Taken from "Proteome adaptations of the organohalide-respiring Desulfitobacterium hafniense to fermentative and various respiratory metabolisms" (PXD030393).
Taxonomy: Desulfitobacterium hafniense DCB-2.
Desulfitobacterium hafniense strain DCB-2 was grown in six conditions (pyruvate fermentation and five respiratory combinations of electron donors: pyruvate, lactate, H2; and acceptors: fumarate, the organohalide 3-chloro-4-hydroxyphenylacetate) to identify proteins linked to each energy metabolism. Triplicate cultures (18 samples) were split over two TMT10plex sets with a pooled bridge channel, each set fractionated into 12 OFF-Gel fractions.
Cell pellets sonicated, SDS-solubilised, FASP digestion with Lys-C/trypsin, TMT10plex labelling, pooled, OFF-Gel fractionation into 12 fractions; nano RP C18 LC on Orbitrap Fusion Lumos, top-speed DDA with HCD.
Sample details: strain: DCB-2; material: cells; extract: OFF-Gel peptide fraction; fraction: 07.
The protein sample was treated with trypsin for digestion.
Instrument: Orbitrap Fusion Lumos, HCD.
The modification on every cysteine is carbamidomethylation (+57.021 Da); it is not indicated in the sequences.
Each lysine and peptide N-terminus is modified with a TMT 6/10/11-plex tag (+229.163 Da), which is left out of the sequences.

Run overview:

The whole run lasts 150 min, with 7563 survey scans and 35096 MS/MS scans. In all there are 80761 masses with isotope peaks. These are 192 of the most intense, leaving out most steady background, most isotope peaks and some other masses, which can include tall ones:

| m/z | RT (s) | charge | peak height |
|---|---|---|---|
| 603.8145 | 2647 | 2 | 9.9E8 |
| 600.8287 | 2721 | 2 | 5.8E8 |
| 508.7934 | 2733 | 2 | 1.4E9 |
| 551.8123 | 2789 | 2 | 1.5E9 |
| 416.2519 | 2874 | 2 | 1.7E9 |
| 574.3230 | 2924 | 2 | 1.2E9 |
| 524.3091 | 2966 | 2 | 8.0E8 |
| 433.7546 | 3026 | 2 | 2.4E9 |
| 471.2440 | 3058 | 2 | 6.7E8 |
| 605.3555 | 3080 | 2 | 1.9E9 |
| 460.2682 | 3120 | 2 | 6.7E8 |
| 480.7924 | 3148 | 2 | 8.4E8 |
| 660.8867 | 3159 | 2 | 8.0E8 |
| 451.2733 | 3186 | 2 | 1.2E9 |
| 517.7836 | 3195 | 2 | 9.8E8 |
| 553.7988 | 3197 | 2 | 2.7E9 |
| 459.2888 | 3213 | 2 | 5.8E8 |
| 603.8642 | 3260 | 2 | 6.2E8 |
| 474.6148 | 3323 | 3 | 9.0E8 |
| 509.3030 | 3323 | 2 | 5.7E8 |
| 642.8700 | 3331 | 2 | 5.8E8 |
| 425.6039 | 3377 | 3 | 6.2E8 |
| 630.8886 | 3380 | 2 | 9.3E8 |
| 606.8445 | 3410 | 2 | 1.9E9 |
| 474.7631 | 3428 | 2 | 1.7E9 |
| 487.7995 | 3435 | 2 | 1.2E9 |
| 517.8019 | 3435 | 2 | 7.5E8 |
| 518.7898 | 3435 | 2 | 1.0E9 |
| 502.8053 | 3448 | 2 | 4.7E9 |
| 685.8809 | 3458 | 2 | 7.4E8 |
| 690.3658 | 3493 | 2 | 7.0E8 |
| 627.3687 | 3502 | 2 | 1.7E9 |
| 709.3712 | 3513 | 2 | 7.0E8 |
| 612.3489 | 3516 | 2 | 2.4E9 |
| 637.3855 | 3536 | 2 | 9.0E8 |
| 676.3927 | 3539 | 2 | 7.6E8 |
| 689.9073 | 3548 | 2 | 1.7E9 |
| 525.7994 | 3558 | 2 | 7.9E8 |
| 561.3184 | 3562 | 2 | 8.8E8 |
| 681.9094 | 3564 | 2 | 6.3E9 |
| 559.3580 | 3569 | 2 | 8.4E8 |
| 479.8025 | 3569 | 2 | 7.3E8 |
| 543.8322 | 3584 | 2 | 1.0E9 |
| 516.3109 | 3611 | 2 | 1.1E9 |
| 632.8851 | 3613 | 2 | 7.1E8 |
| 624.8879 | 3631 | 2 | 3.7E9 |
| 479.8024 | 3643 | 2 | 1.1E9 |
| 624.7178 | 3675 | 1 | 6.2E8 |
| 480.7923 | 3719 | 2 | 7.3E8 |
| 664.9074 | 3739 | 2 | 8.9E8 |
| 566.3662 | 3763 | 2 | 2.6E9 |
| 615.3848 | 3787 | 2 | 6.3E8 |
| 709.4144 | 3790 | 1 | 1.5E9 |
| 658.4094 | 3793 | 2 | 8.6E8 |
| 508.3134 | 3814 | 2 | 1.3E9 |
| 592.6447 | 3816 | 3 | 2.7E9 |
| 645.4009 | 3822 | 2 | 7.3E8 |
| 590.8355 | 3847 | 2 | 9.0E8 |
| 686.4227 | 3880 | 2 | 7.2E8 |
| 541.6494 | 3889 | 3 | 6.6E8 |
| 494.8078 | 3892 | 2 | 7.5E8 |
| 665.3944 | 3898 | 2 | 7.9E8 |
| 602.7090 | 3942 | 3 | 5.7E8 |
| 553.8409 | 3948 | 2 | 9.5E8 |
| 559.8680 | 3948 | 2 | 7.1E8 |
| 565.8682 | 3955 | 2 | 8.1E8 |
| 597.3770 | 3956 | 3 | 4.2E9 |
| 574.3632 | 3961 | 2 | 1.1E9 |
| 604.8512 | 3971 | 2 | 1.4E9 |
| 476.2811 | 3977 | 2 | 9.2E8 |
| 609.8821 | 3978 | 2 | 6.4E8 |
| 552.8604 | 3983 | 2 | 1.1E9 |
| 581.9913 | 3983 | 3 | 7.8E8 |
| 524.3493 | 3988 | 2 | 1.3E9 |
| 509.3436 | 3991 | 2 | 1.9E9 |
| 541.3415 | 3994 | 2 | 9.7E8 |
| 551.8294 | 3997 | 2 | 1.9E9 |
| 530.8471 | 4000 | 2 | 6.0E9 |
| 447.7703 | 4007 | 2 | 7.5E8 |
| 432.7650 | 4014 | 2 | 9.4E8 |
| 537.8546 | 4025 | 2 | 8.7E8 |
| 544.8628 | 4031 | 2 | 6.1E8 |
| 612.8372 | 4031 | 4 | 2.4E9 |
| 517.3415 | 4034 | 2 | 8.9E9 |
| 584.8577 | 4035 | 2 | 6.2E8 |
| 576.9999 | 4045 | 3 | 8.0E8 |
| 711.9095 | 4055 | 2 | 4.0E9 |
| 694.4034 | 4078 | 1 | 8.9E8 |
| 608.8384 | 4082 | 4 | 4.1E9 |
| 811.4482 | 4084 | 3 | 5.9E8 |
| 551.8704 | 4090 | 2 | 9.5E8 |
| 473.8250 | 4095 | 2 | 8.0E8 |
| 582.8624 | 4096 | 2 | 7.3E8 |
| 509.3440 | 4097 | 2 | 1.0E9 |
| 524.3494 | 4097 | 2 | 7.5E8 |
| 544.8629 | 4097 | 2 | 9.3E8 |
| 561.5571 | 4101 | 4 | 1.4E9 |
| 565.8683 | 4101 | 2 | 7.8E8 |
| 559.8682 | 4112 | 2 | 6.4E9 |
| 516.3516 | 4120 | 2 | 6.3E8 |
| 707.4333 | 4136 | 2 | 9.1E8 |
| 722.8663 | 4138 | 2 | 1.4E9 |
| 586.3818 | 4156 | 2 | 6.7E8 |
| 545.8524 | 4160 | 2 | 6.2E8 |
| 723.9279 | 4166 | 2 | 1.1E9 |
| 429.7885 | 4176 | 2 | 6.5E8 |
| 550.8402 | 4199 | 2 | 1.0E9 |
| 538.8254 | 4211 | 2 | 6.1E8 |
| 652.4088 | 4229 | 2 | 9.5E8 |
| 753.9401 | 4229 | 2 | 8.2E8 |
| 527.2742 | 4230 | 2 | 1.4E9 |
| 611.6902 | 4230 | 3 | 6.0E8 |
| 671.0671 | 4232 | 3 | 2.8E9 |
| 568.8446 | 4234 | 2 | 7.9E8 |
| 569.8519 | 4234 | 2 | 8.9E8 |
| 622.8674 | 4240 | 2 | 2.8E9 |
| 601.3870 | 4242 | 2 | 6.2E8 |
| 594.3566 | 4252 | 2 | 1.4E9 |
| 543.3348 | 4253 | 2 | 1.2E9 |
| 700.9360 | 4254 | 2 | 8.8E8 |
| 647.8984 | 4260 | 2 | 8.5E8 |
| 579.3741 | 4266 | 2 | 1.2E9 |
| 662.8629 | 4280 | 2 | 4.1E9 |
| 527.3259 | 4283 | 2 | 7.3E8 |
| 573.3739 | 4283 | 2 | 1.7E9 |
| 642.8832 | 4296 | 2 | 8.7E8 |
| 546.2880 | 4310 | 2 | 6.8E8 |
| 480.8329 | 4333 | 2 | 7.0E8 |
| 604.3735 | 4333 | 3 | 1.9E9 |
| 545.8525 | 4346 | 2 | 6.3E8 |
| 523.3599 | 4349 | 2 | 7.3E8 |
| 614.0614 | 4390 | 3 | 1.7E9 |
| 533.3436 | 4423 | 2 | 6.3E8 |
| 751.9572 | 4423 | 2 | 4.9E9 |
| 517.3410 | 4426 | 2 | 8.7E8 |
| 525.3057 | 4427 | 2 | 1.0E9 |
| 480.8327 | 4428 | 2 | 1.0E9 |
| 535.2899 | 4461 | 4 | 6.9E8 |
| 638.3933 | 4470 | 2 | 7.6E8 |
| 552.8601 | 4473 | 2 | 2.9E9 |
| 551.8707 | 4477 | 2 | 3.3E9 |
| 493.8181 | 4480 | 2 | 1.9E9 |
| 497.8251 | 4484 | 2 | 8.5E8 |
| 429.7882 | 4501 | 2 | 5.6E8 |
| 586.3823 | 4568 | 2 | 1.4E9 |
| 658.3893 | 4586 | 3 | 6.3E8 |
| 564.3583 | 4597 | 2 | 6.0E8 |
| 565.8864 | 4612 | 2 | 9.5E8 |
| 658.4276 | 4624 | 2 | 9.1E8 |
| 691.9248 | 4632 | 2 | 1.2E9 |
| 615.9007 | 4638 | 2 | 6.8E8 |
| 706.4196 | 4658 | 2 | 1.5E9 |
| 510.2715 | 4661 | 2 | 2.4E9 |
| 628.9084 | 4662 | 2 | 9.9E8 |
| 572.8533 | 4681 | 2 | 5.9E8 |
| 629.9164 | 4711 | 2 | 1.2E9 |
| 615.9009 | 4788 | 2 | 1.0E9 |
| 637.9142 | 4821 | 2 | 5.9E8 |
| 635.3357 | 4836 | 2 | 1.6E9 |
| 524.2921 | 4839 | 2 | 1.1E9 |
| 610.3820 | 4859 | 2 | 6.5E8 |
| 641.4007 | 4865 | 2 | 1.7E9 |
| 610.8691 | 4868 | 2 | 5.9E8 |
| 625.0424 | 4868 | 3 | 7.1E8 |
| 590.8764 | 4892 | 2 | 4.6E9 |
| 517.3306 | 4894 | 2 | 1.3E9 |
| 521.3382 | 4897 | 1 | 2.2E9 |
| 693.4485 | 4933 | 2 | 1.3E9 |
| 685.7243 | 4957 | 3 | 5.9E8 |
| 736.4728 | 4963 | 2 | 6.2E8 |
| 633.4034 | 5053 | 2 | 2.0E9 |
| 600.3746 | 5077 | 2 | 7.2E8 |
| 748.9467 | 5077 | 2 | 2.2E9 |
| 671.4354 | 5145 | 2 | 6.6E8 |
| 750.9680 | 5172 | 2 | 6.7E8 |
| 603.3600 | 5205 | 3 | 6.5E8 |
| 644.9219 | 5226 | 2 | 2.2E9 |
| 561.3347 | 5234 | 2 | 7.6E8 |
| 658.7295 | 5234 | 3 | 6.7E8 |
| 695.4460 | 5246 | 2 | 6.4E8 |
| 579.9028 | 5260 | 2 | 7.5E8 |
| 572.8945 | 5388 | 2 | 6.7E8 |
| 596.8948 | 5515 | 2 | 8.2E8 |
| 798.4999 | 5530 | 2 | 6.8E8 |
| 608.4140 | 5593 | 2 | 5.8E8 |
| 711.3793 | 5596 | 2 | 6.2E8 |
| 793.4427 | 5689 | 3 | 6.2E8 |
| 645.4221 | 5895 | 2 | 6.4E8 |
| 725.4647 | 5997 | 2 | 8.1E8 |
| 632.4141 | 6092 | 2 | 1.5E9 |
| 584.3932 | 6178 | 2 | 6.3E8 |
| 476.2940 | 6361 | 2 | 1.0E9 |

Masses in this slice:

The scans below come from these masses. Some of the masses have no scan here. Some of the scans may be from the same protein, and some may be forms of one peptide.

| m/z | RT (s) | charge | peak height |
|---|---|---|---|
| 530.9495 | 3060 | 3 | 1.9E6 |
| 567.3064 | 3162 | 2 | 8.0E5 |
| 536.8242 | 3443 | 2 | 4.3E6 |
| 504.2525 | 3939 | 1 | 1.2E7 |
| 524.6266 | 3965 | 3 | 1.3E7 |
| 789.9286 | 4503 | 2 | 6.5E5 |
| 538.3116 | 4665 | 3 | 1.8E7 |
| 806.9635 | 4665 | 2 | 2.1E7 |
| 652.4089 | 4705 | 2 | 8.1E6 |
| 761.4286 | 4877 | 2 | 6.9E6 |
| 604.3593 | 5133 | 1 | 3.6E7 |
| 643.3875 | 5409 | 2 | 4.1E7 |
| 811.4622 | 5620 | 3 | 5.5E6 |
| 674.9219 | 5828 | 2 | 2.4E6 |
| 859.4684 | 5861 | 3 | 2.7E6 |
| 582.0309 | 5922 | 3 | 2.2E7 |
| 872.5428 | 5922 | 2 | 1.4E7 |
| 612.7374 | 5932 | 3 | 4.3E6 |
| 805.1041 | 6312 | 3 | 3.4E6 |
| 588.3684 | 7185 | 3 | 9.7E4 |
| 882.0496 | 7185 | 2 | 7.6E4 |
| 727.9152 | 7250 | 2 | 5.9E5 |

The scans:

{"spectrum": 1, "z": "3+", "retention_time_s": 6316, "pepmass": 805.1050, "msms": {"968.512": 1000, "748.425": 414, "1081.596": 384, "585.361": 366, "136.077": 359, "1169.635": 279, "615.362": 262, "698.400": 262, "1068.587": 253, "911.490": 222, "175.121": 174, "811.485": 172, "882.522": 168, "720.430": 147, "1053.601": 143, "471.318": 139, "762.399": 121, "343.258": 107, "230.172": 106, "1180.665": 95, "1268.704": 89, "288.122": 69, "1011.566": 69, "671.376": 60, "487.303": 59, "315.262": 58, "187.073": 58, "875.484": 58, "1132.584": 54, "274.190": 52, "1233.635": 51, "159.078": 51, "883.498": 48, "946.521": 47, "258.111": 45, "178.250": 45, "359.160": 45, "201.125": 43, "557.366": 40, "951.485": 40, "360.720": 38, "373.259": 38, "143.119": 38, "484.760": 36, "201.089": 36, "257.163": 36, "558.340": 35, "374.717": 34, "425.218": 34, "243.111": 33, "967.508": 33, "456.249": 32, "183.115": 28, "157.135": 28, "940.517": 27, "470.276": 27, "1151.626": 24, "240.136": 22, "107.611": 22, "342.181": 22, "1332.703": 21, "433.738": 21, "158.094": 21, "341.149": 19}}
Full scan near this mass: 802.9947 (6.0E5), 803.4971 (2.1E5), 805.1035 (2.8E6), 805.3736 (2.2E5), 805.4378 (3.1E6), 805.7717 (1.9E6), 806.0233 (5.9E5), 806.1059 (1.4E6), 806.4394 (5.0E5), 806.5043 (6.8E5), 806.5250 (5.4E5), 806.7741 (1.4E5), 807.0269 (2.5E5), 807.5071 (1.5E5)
Plausible peptides:
1. IQNYYGIVTGEAIM(ox)GANVVR (0.99)
Assigned peaks: 175.12: y1 +R | 274.19: y2 +V | 373.26: y3 +V | 487.30: y4 +N | 558.34: y5 +A | 615.36: y6 +G | 762.40: y7 +M(ox) | 875.48: y8 +I | 946.52: y9 +A | 1132.58: y11 +GE | 1233.64: y12 +T | 1332.70: y13 +V | 343.26: b1 +I | 471.32: b2 +Q | 585.36: b3 +N | 748.43: b4 +Y | 911.49: b5 +Y | 968.51: b6 +G | 1081.60: b7 +I | 1180.67: b8 +V | 158.09: y1-NH3 | 257.16: y2-NH3 | 470.28: y4-NH3 | 698.40: y7-CH4SO | 811.49: y8-CH4SO | 882.52: y9-CH4SO | 1011.57: y10-CH4SO | 1068.59: y11-CH4SO | 1169.64: y12-CH4SO | 1268.70: y13-CH4SO | 951.49: b6-NH3 | 315.26: a1 | 557.37: a3 | 720.43: a4 | 883.50: a5 | 940.52: a6 | 1053.60: a7 | 159.08: int. TG | 183.12: int. VT-H2O | 187.07: int. GE | 201.09: int. EA | 201.13: int. VT | 243.11: int. QN | 258.11: int. GEA | 288.12: int. TGE | 342.18: int. GANV | 359.16: int. TGEA | 136.08: Y immonium | 230.17: whole tag

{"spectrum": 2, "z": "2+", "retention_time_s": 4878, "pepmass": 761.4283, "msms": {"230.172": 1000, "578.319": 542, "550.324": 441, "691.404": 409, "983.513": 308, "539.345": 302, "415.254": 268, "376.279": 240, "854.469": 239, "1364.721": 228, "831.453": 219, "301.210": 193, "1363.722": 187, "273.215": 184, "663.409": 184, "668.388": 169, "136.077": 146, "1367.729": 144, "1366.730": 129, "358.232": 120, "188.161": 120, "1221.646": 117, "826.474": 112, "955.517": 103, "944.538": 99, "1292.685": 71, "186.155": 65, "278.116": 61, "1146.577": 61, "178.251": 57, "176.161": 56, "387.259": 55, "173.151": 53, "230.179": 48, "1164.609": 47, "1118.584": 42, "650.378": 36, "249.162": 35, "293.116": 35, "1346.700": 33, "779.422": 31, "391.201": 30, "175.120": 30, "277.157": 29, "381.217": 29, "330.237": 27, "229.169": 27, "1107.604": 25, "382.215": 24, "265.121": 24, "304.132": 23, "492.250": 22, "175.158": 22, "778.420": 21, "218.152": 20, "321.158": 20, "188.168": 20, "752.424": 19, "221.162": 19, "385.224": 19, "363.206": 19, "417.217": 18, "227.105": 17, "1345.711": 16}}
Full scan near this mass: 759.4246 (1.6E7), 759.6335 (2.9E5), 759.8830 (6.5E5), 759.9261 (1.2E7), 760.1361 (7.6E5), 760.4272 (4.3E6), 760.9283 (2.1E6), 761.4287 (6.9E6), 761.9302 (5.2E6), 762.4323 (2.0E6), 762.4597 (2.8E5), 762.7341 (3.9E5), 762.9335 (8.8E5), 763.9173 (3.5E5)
Plausible peptides:
1. AGGYLYEYK (0.99)
Assigned peaks: 376.28: y1 +K | 539.35: y2 +Y | 668.39: y3 +E | 831.45: y4 +Y | 944.54: y5 +L | 1107.60: y6 +Y | 1221.65: y8 +GG | 301.21: b1 +A | 358.23: b2 +G | 415.25: b3 +G | 578.32: b4 +Y | 691.40: b5 +L | 854.47: b6 +Y | 983.51: b7 +E | 1146.58: b8 +Y | 650.38: y3-H2O | 273.22: a1 | 330.24: a2 | 387.26: a3 | 550.32: a4 | 663.41: a5 | 826.47: a6 | 955.52: a7 | 1118.58: a8 | 752.42: p-H2O++ | 249.16: int. YL-CO | 265.12: int. YE-CO | 277.16: int. YL | 278.12: int. GGY | 293.12: int. YE | 391.20: int. GGYL | 136.08: Y immonium | 230.17: whole tag

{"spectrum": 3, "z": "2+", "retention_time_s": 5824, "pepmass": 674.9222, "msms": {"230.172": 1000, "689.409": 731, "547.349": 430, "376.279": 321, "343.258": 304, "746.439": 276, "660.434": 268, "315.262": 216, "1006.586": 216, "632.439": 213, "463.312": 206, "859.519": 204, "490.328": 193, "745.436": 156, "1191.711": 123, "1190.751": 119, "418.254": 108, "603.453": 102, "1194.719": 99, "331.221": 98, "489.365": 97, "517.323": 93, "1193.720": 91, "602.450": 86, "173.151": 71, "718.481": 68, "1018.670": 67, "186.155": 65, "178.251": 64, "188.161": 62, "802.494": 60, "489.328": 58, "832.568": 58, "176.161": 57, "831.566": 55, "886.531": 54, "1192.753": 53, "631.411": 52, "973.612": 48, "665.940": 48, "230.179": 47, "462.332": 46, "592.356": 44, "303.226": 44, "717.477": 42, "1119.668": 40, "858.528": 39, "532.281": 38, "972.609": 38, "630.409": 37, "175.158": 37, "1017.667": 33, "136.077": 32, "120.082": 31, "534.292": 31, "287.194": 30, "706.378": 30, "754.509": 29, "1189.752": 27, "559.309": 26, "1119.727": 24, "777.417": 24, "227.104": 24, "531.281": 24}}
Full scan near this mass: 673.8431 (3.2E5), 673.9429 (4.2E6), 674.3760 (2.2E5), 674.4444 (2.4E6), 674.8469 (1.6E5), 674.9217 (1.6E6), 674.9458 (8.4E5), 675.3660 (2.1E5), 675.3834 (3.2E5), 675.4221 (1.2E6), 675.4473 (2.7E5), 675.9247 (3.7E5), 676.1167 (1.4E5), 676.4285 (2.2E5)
Plausible peptides:
1. LFGLPESK (0.99)
Assigned peaks: 376.28: y1 +K | 463.31: y2 +S | 592.36: y3 +E | 689.41: y4 +P | 802.49: y5 +L | 859.52: y6 +G | 1006.59: y7 +F | 343.26: b1 +L | 490.33: b2 +F | 547.35: b3 +G | 660.43: b4 +L | 886.53: b6 +PE | 315.26: a1 | 462.33: a2 | 632.44: a4 | 227.10: int. PE | 120.08: F immonium | 230.17: whole tag

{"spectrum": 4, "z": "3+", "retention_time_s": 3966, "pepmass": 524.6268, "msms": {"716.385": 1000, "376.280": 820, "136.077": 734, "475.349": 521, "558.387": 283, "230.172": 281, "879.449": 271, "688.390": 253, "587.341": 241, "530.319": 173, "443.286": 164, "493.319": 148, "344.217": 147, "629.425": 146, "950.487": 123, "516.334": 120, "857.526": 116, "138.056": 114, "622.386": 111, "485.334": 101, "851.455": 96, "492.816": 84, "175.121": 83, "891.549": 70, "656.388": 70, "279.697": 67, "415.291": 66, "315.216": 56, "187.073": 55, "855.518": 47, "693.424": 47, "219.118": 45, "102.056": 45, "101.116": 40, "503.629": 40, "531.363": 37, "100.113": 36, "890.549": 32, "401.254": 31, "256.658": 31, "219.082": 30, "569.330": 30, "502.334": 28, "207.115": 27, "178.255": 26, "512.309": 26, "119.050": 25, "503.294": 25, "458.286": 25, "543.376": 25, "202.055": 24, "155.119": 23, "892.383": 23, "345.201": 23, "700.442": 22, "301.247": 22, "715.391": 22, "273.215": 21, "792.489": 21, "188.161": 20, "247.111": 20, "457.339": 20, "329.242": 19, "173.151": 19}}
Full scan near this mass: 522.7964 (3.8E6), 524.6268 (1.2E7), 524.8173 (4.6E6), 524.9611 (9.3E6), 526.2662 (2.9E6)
Plausible peptides:
1. NVSGEYAM(ox)VK (0.99)
Assigned peaks: 376.28: y1 +K | 475.35: y2 +V | 622.39: y3 +M(ox) | 693.42: y4 +A | 344.22: b1 +N | 443.29: b2 +V | 530.32: b3 +S | 587.34: b4 +G | 716.39: b5 +E | 879.45: b6 +Y | 950.49: b7 +A | 457.34: y2-H2O | 558.39: y3-CH4SO | 629.43: y4-CH4SO | 792.49: y5-CH4SO | 512.31: b3-H2O | 569.33: b4-H2O | 415.29: a2 | 688.39: a5 | 851.46: a6 | 503.29: p-CH4SO+++ | 187.07: int. GE | 219.08: int. AM(ox) | 102.06: E immonium | 136.08: Y immonium | 230.17: whole tag | 503.63: p-CH4SO+++ isotope

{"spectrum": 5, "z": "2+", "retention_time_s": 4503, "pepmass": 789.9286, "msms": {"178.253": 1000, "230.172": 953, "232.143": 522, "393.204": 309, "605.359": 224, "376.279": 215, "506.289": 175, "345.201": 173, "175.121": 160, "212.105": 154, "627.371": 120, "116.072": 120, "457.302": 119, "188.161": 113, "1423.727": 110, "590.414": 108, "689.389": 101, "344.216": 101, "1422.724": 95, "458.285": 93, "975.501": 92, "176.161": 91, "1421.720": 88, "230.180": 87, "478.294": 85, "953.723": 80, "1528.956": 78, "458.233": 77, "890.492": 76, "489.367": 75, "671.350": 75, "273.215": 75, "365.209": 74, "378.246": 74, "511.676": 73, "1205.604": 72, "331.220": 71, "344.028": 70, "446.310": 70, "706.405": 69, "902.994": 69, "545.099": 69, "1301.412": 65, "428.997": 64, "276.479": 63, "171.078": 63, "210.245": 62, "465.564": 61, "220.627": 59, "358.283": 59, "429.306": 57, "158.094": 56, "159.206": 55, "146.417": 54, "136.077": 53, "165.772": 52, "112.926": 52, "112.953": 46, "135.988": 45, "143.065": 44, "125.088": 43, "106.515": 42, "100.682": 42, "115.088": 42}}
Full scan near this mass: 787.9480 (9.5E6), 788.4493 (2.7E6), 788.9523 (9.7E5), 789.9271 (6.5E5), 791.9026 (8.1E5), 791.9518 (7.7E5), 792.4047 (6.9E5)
Plausible peptides:
1. M(diox)IVTTTPNIDGR (0.90)
Assigned peaks: 175.12: y1 +R | 232.14: y2 +G | 671.35: y6 | 393.20: b1 +M(diox) | 506.29: b2 +I | 605.36: b3 +V | 706.41: b4 +T | 158.09: y1-NH3 | 890.49: b6-H2O | 365.21: a1 | 478.29: a2 | 230.17: whole tag

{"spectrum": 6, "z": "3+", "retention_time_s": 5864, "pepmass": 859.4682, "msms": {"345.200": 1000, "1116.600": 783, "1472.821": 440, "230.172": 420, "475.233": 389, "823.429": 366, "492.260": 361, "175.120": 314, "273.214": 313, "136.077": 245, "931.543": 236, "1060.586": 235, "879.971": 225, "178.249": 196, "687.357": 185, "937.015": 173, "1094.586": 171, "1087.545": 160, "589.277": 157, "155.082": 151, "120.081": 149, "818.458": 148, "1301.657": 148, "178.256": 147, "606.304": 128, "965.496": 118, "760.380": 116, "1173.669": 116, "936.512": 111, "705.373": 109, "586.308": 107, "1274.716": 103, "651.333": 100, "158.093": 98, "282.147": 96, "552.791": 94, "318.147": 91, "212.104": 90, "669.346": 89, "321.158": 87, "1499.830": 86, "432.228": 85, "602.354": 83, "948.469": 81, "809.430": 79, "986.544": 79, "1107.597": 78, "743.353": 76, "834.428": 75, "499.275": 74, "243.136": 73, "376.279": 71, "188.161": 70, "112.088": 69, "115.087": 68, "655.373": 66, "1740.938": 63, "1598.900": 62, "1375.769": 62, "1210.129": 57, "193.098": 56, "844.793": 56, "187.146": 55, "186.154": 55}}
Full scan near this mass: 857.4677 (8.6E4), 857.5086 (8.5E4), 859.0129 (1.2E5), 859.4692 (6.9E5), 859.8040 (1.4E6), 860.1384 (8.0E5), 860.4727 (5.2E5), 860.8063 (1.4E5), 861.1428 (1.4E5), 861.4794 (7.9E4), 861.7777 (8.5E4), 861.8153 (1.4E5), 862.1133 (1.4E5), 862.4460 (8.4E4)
Plausible peptides:
1. DPGSTFNRPTTIELLVNPGYR (0.99)
Assigned peaks: 175.12: y1 +R | 492.26: y4 +PGY | 606.30: y5 +N | 705.37: y6 +V | 818.46: y7 +L | 931.54: y8 +L | 1060.59: y9 +E | 1173.67: y10 +I | 1274.72: y11 +T | 1375.77: y12 +T | 1472.82: y13 +P | 1116.60: y20++ | 345.20: b1 +D | 499.28: b3 +PG | 586.31: b4 +S | 687.36: b5 +T | 834.43: b6 +F | 948.47: b7 +N | 552.79: b8++ +R | 823.43: b13++ | 879.97: b14++ +L | 936.51: b15++ +L | 158.09: y1-NH3 | 321.16: y2-NH3 | 475.23: y4-NH3 | 589.28: y5-NH3 | 937.02: y16-NH3++ | 1107.60: y20-H2O++ | 669.35: b5-H2O | 1087.55: b8-NH3 | 1740.94: b14-H2O | 155.08: int. PG | 212.10: int. NP | 243.14: int. IE | 318.15: int. PGY | 655.37: int. PTTIEL | 112.09: R-NH3 immonium | 120.08: F immonium | 136.08: Y immonium | 230.17: whole tag

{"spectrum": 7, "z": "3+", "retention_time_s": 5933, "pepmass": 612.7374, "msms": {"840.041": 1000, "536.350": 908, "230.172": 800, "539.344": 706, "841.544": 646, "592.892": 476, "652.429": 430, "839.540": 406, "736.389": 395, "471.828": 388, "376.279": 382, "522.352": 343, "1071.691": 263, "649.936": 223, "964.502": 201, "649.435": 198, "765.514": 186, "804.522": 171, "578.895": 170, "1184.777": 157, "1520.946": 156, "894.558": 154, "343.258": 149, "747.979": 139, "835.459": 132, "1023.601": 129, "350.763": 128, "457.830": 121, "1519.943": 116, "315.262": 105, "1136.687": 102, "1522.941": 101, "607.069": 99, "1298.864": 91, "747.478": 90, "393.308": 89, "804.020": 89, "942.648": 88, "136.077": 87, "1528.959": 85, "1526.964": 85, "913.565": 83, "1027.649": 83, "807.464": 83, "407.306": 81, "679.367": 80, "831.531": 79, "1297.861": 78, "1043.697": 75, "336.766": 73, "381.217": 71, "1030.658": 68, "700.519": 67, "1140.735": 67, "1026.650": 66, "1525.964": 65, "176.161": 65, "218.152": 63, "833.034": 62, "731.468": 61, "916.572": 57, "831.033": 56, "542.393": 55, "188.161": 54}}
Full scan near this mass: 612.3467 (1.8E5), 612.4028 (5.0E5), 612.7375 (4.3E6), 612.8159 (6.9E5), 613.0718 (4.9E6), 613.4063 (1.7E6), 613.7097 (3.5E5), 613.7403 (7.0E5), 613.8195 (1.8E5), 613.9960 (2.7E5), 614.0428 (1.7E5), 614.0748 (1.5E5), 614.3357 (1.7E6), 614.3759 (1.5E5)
Plausible peptides:
1. LKLEEIIYK (0.99)
Assigned peaks: 376.28: y1 +K | 539.34: y2 +Y | 652.43: y3 +I | 765.51: y4 +I | 894.56: y5 +E | 1023.60: y6 +E | 1136.69: y7 +L | 747.48: y8++ +K | 343.26: b1 +L | 700.52: b2 +K | 350.76: b2++ | 407.31: b3++ +L | 942.65: b4 +E | 471.83: b4++ | 1071.69: b5 +E | 536.35: b5++ | 1184.78: b6 +I | 592.89: b6++ | 1297.86: b7 +I | 649.44: b7++ | 315.26: a1 | 1043.70: a5 | 136.08: Y immonium | 230.17: whole tag | 649.94: b7++ isotope | 747.98: y8++ isotope | 1298.86: b7 isotope

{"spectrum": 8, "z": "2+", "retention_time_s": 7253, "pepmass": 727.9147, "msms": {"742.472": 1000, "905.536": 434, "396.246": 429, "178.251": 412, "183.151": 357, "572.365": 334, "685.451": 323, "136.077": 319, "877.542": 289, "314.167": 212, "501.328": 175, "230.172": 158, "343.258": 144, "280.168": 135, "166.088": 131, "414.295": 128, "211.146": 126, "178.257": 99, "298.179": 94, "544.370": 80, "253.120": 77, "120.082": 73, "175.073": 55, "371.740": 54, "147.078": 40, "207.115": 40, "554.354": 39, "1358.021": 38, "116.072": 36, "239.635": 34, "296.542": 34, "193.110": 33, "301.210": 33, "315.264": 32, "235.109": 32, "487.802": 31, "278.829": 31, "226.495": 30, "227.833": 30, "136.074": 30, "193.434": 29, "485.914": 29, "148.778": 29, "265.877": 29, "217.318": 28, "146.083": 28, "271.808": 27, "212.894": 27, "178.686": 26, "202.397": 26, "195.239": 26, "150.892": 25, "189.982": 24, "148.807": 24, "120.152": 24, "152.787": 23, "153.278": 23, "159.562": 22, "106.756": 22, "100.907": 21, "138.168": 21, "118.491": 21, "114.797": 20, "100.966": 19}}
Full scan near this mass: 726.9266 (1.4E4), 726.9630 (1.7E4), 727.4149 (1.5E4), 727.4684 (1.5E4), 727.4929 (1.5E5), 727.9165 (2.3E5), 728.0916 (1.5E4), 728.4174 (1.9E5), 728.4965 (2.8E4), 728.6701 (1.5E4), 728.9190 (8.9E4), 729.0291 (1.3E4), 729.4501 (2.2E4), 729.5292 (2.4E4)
Plausible peptides:
1. IASALGYPISSF (0.99)
Assigned peaks: 166.09: y1 +F | 253.12: y2 +S | 343.26: b1 +I | 414.30: b2 +A | 501.33: b3 +S | 572.37: b4 +A | 685.45: b5 +L | 742.47: b6 +G | 905.54: b7 +Y | 235.11: y2-H2O | 554.35: b4-H2O | 315.26: a1 | 544.37: a4 | 877.54: a7 | 147.08: int. SS-CO | 175.07: int. SS | 183.15: int. PI-CO | 211.15: int. PI | 280.17: int. PIS-H2O | 298.18: int. PIS | 120.08: F immonium | 136.08: Y immonium | 230.17: whole tag

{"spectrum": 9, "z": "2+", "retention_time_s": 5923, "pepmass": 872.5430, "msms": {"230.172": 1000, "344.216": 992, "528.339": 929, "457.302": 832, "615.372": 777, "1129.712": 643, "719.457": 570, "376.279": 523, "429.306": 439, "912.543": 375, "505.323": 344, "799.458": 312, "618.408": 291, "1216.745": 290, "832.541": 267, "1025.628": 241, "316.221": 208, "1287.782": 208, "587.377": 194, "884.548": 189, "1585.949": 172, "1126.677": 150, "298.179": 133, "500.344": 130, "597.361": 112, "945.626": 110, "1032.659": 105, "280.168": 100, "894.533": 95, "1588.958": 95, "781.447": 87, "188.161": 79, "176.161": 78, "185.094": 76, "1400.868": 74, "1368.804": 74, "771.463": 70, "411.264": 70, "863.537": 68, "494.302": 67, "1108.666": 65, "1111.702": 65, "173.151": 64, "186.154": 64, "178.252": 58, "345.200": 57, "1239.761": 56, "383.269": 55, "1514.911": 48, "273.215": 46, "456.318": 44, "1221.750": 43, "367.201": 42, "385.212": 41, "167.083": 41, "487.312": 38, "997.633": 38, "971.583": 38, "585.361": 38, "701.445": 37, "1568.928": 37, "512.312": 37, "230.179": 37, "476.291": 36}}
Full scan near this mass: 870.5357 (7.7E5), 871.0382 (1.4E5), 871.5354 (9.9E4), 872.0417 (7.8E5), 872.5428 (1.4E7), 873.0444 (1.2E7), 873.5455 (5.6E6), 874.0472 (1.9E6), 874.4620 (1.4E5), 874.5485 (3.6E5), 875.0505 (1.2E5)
Plausible peptides:
1. NLASPSLITLEK (0.99)
Assigned peaks: 376.28: y1 +K | 505.32: y2 +E | 618.41: y3 +L | 719.46: y4 +T | 832.54: y5 +I | 945.63: y6 +L | 1032.66: y7 +S | 1129.71: y8 +P | 1216.75: y9 +S | 1287.78: y10 +A | 1400.87: y11 +L | 344.22: b1 +N | 457.30: b2 +L | 528.34: b3 +A | 615.37: b4 +S | 799.46: b6 +PS | 912.54: b7 +L | 1025.63: b8 +I | 1126.68: b9 +T | 1239.76: b10 +L | 1368.80: b11 +E | 487.31: y2-H2O | 701.45: y4-H2O | 1111.70: y8-H2O | 597.36: b4-H2O | 781.45: b6-H2O | 894.53: b7-H2O | 1108.67: b9-H2O | 1221.75: b10-H2O | 316.22: a1 | 429.31: a2 | 500.34: a3 | 587.38: a4 | 771.46: a6 | 884.55: a7 | 997.63: a8 | 863.54: p-H2O++ | 167.08: int. SP-H2O | 185.09: int. SP | 280.17: int. PSL-H2O | 298.18: int. PSL | 385.21: int. SPSL | 411.26: int. PSLI | 512.31: int. PSLIT | 230.17: whole tag

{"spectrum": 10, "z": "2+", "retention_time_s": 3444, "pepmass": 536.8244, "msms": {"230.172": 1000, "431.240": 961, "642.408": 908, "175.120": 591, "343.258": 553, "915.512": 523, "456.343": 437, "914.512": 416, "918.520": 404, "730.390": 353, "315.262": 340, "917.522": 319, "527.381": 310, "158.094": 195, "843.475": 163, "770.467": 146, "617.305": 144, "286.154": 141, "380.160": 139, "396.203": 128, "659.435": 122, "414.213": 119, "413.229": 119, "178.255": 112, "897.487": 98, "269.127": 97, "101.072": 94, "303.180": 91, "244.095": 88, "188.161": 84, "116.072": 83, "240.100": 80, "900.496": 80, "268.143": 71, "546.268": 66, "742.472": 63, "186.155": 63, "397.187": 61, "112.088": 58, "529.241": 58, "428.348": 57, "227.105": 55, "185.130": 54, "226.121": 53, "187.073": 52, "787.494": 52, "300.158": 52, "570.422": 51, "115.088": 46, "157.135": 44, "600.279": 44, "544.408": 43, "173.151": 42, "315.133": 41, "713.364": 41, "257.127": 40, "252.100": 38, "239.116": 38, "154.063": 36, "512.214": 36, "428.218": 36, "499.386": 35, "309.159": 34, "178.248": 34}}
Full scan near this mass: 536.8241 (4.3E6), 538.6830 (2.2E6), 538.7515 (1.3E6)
Plausible peptides:
1. IIADQQR (0.99)
Assigned peaks: 175.12: y1 +R | 303.18: y2 +Q | 431.24: y3 +Q | 546.27: y4 +D | 617.31: y5 +A | 309.16: y5++ | 730.39: y6 +I | 343.26: b1 +I | 456.34: b2 +I | 527.38: b3 +A | 642.41: b4 +D | 770.47: b5 +Q | 158.09: y1-NH3 | 286.15: y2-NH3 | 413.23: y3-H2O | 414.21: y3-NH3 | 529.24: y4-NH3 | 600.28: y5-NH3 | 713.36: y6-NH3 | 315.26: a1 | 428.35: a2 | 499.39: a3 | 742.47: a5 | 157.14: int. IA-CO | 185.13: int. IA | 187.07: int. AD | 244.10: int. DQ | 257.13: int. QQ | 300.16: int. IAD | 315.13: int. ADQ | 428.22: int. IADQ | 101.07: Q immonium | 112.09: R-NH3 immonium | 230.17: whole tag

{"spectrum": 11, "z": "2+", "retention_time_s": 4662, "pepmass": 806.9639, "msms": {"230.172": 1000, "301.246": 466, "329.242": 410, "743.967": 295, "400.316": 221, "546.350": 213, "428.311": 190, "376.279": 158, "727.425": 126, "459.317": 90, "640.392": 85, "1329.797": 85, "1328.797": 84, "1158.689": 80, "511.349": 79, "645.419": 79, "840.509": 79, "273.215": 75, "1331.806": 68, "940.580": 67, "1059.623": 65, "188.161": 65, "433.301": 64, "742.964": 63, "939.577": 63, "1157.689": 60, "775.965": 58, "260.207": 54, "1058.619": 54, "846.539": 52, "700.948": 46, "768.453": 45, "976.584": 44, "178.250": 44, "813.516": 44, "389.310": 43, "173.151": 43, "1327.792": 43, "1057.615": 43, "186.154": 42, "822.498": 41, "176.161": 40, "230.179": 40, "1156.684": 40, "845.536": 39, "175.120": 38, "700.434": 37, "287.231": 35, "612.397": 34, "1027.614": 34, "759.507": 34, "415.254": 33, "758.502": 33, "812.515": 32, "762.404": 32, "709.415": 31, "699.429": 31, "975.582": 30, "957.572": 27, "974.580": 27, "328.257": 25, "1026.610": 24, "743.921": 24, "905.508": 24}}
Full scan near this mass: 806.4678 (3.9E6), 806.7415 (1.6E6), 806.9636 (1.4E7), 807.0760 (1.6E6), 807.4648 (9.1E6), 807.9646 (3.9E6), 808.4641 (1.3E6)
Plausible peptides:
1. VVM(ox)ESLVSM(ox)K (0.99)
Assigned peaks: 376.28: y1 +K | 709.42: y4 +VSM(ox) | 822.50: y5 +L | 329.24: b1 +V | 428.31: b2 +V | 459.32: y2-CH4SO | 546.35: y3-CH4SO | 645.42: y4-CH4SO | 758.50: y5-CH4SO | 845.54: y6-CH4SO | 974.58: y7-CH4SO | 511.35: b3-CH4SO | 640.39: b4-CH4SO | 727.43: b5-CH4SO | 840.51: b6-CH4SO | 939.58: b7-CH4SO | 1026.61: b8-CH4SO | 301.25: a1 | 400.32: a2 | 230.17: whole tag | 940.58: b7-CH4SO isotope | 975.58: y7-CH4SO isotope

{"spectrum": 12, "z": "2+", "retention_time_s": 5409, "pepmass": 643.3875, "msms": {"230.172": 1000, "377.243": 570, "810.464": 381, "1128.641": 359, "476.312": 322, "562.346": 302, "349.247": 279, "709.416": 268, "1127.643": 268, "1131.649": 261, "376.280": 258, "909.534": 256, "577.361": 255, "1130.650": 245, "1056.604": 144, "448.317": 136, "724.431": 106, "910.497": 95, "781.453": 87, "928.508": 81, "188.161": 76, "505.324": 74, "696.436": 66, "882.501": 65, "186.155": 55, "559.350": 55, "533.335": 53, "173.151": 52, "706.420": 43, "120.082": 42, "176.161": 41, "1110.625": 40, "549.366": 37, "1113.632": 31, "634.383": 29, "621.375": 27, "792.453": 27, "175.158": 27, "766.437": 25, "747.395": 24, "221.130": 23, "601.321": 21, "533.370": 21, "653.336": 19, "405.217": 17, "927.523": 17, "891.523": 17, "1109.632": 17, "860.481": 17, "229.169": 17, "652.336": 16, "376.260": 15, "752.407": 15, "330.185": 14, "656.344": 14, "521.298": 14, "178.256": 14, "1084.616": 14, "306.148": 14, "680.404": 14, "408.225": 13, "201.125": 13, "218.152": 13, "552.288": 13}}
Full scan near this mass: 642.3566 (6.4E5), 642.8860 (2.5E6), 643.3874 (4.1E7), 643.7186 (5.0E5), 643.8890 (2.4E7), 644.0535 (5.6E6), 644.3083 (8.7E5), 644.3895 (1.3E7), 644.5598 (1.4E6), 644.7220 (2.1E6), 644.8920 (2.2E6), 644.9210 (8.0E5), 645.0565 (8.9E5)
Plausible peptides:
1. FVTFGEK (0.99)
Assigned peaks: 376.28: y1 +K | 505.32: y2 +E | 562.35: y3 +G | 709.42: y4 +F | 810.46: y5 +T | 909.53: y6 +V | 377.24: b1 +F | 476.31: b2 +V | 577.36: b3 +T | 724.43: b4 +F | 781.45: b5 +G | 910.50: b6 +E | 792.45: y5-H2O | 891.52: y6-H2O | 559.35: b3-H2O | 706.42: b4-H2O | 349.25: a1 | 448.32: a2 | 549.37: a3 | 696.44: a4 | 882.50: a6 | 634.38: p-H2O++ | 201.13: int. VT | 306.15: int. TFG | 405.22: int. VTFG | 120.08: F immonium | 230.17: whole tag

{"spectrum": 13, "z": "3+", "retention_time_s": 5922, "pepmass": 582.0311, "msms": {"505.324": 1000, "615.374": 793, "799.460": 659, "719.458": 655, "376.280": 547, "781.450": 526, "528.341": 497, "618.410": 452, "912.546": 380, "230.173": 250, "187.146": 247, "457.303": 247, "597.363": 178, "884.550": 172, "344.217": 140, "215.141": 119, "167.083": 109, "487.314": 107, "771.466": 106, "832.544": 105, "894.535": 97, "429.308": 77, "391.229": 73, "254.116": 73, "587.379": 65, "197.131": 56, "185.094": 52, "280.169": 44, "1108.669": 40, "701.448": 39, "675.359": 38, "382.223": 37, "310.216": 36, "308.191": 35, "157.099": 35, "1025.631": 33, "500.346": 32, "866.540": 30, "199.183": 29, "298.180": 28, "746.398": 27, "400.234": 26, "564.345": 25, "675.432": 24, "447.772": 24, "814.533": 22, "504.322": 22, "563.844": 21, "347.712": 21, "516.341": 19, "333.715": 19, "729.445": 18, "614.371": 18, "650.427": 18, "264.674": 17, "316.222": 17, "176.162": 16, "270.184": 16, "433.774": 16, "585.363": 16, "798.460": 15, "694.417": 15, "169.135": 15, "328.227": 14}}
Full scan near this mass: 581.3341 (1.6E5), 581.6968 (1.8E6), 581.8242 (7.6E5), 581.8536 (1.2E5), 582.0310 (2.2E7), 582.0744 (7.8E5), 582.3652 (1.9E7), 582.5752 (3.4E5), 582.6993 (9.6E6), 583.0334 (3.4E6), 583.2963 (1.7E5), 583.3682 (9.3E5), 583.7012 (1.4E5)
Same neutral mass as scan 9, at another charge and at about the same time. Shared peaks include scan 9's b6, b7, b8, y1, y2, y3, y4 and y5.
Plausible peptides:
1. NLASPSLITLEK (0.99)
Assigned peaks: 376.28: y1 +K | 505.32: y2 +E | 618.41: y3 +L | 719.46: y4 +T | 832.54: y5 +I | 344.22: b1 +N | 457.30: b2 +L | 528.34: b3 +A | 615.37: b4 +S | 799.46: b6 +PS | 912.55: b7 +L | 1025.63: b8 +I | 487.31: y2-H2O | 701.45: y4-H2O | 814.53: y5-H2O | 597.36: b4-H2O | 694.42: b5-H2O | 781.45: b6-H2O | 894.54: b7-H2O | 1108.67: b9-H2O | 316.22: a1 | 429.31: a2 | 500.35: a3 | 587.38: a4 | 771.47: a6 | 884.55: a7 | 157.10: int. SP-CO | 167.08: int. SP-H2O | 185.09: int. SP | 187.15: int. IT-CO | 197.13: int. IT-H2O | 215.14: int. IT | 280.17: int. PSL-H2O | 298.18: int. PSL | 310.22: int. LIT-H2O | 328.23: int. LIT | 230.17: whole tag

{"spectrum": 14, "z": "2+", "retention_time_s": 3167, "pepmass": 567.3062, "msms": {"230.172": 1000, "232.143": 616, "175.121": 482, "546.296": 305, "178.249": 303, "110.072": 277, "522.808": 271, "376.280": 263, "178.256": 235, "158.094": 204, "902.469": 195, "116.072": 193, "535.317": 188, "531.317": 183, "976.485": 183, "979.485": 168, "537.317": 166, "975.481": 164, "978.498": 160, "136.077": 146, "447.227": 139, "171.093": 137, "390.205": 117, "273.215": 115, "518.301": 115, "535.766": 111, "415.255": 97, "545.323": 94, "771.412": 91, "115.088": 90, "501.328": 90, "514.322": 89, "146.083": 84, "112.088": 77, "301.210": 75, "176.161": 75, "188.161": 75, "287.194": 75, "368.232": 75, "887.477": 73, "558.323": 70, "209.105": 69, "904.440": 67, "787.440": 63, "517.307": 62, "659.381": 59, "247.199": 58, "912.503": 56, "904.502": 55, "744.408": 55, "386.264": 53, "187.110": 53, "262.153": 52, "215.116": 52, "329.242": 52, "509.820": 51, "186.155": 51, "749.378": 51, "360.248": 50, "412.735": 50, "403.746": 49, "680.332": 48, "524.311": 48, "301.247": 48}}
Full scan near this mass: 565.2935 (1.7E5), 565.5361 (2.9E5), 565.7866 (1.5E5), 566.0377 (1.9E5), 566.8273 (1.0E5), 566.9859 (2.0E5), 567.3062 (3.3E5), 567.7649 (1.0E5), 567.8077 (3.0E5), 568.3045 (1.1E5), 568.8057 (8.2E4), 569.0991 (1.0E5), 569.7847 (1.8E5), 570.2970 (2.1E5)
Plausible peptides:
1. CGVIQDGR (0.99)
Assigned peaks: 175.12: y1 +R | 232.14: y2 +G | 744.41: y7 | 390.21: b1 +C | 447.23: b2 +G | 546.30: b3 +V | 659.38: b4 +I | 787.44: b5 +Q | 902.47: b6 +D | 158.09: y1-NH3 | 215.12: y2-NH3 | 518.30: a3 | 112.09: R-NH3 immonium | 230.17: whole tag

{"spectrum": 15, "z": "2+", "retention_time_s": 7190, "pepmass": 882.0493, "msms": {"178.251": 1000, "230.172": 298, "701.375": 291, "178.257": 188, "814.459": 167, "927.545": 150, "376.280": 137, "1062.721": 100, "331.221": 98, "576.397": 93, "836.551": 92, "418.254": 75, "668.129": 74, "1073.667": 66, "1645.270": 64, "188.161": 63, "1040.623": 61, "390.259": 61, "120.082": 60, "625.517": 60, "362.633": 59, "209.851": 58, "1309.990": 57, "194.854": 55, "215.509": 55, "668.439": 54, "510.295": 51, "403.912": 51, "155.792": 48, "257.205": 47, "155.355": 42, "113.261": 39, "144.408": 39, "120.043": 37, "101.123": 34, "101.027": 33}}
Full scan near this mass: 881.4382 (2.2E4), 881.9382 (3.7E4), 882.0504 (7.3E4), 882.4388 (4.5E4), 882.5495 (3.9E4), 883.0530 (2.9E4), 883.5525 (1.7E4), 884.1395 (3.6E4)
Plausible peptides:
1. TSPADLILFTVK (0.98)
Assigned peaks: 376.28: y1 +K | 576.40: y3 +TV | 836.55: y5 +LF | 1062.72: y7 +LI | 331.22: b1 +T | 418.25: b2 +S | 701.38: b5 +PAD | 814.46: b6 +L | 927.55: b7 +I | 1040.62: b8 +L | 390.26: a2 | 510.30: int. PADLI | 120.08: F immonium | 230.17: whole tag

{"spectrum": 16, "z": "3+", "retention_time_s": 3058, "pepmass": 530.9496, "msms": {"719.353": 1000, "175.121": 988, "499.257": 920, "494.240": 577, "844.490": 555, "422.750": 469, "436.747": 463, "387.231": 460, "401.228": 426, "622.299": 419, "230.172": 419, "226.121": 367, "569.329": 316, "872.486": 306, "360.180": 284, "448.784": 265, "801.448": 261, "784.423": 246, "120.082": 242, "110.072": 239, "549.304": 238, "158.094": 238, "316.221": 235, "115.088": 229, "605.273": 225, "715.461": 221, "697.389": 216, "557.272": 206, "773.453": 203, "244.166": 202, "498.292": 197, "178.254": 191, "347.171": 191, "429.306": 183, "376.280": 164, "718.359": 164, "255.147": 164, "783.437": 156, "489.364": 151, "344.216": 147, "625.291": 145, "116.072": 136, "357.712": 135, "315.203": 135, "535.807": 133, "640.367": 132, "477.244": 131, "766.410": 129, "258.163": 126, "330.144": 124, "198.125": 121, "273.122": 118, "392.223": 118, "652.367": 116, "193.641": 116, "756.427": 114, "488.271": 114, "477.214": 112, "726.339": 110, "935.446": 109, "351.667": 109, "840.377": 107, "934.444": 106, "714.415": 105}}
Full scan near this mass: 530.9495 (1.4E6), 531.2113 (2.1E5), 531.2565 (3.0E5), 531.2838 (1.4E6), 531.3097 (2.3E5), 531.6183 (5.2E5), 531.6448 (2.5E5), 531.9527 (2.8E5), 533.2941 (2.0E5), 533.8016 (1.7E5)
Plausible peptides:
1. REAAGSAPQFGDR (0.99)
Assigned peaks: 175.12: y1 +R | 347.17: y3 +GD | 494.24: y4 +F | 622.30: y5 +Q | 719.35: y6 +P | 360.18: y6++ | 934.44: y9 +GSA | 193.64: b1++ +R | 258.16: b2++ +E | 714.42: b5 +AAG | 357.71: b5++ | 801.45: b6 +S | 401.23: b6++ | 872.49: b7 +A | 436.75: b7++ | 549.30: b9++ +PQ | 158.09: y1-NH3 | 273.12: y2-NH3 | 330.14: y3-NH3 | 477.21: y4-NH3 | 605.27: y5-NH3 | 351.67: y6-NH3++ | 498.29: b2-NH3 | 569.33: b3-NH3 | 640.37: b4-NH3 | 697.39: b5-NH3 | 783.44: b6-H2O | 784.42: b6-NH3 | 392.22: b6-H2O++ | 773.45: a6 | 844.49: a7 | 198.13: int. PQ-CO | 226.12: int. PQ | 120.08: F immonium | 230.17: whole tag | 935.45: y9 isotope

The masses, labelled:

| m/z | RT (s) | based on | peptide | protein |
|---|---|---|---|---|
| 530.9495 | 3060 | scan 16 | REAAGSAPQFGDR | Delta-aminolevulinic acid dehydratase (B8G2L9) |
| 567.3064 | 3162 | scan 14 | CGVIQDGR | Delta-aminolevulinic acid dehydratase (B8G2L9) |
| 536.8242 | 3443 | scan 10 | IIADQQR | 2-dehydropantoate 2-reductase (B8G1D5) |
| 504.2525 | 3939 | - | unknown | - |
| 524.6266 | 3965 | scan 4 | NVSGEYAM(ox)VK | Delta-aminolevulinic acid dehydratase (B8G2L9) |
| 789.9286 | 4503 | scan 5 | M(diox)IVTTTPNIDGR | Dhaf_3855 |
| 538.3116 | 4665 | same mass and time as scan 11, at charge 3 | VVM(ox)ESLVSM(ox)K | Delta-aminolevulinic acid dehydratase (B8G2L9) |
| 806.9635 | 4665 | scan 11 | VVM(ox)ESLVSM(ox)K | Delta-aminolevulinic acid dehydratase (B8G2L9) |
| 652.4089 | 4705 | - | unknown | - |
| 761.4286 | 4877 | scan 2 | AGGYLYEYK | CRISPR-associated protein Cas5 (B8FSG3) |
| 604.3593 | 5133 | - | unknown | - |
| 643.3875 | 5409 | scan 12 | FVTFGEK | Delta-aminolevulinic acid dehydratase (B8G2L9) |
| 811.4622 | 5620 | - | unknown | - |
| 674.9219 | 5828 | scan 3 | LFGLPESK | Delta-aminolevulinic acid dehydratase (B8G2L9) |
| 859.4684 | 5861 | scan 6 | DPGSTFNRPTTIELLVNPGYR | CRISPR-associated protein Cas5 (B8FSG3) |
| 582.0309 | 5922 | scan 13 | NLASPSLITLEK | Transcriptional regulator, XRE family (B8FZM1) |
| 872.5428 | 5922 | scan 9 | NLASPSLITLEK | Transcriptional regulator, XRE family (B8FZM1) |
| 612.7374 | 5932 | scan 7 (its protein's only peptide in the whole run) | LKLEEIIYK | Nitroreductase (B8FY97) (rests on one peptide) |
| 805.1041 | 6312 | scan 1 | IQNYYGIVTGEAIM(ox)GANVVR | Dhaf_3855 |
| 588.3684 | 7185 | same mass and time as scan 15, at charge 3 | TSPADLILFTVK | 2-dehydropantoate 2-reductase (B8G1D5) |
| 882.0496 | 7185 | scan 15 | TSPADLILFTVK | 2-dehydropantoate 2-reductase (B8G1D5) |
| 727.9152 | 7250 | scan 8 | IASALGYPISSF | Transcriptional regulator, XRE family (B8FZM1) |

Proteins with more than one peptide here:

- Scans 1 and 5: 2 peptides of UPF0145 protein Dhaf_3855 (Dhaf_3855, B8FS83). These scans cover residues 1-12 and 14-33 of its 106 residues.
- Scans 2 and 6: 2 peptides of CRISPR-associated protein Cas5 (Dhaf_3937, B8FSG3). These scans cover residues 75-95 and 175-183 of its 231 residues.
- Scans 3, 4, 11, 12, 14 and 16: 6 peptides of Delta-aminolevulinic acid dehydratase (Dhaf_3351, B8G2L9). These scans cover residues 35-41, 77-84, 129-136, 204-216, 271-280 and 293-302 of its 326 residues.
- Scans 8, 9 and 13: 2 peptides of Transcriptional regulator, XRE family (Dhaf_1035, B8FZM1). These scans cover residues 39-62 of its 179 residues.
- Scans 10 and 15: 2 peptides of 2-dehydropantoate 2-reductase (Dhaf_3165, B8G1D5). These scans cover residues 33-39 and 66-77 of its 305 residues.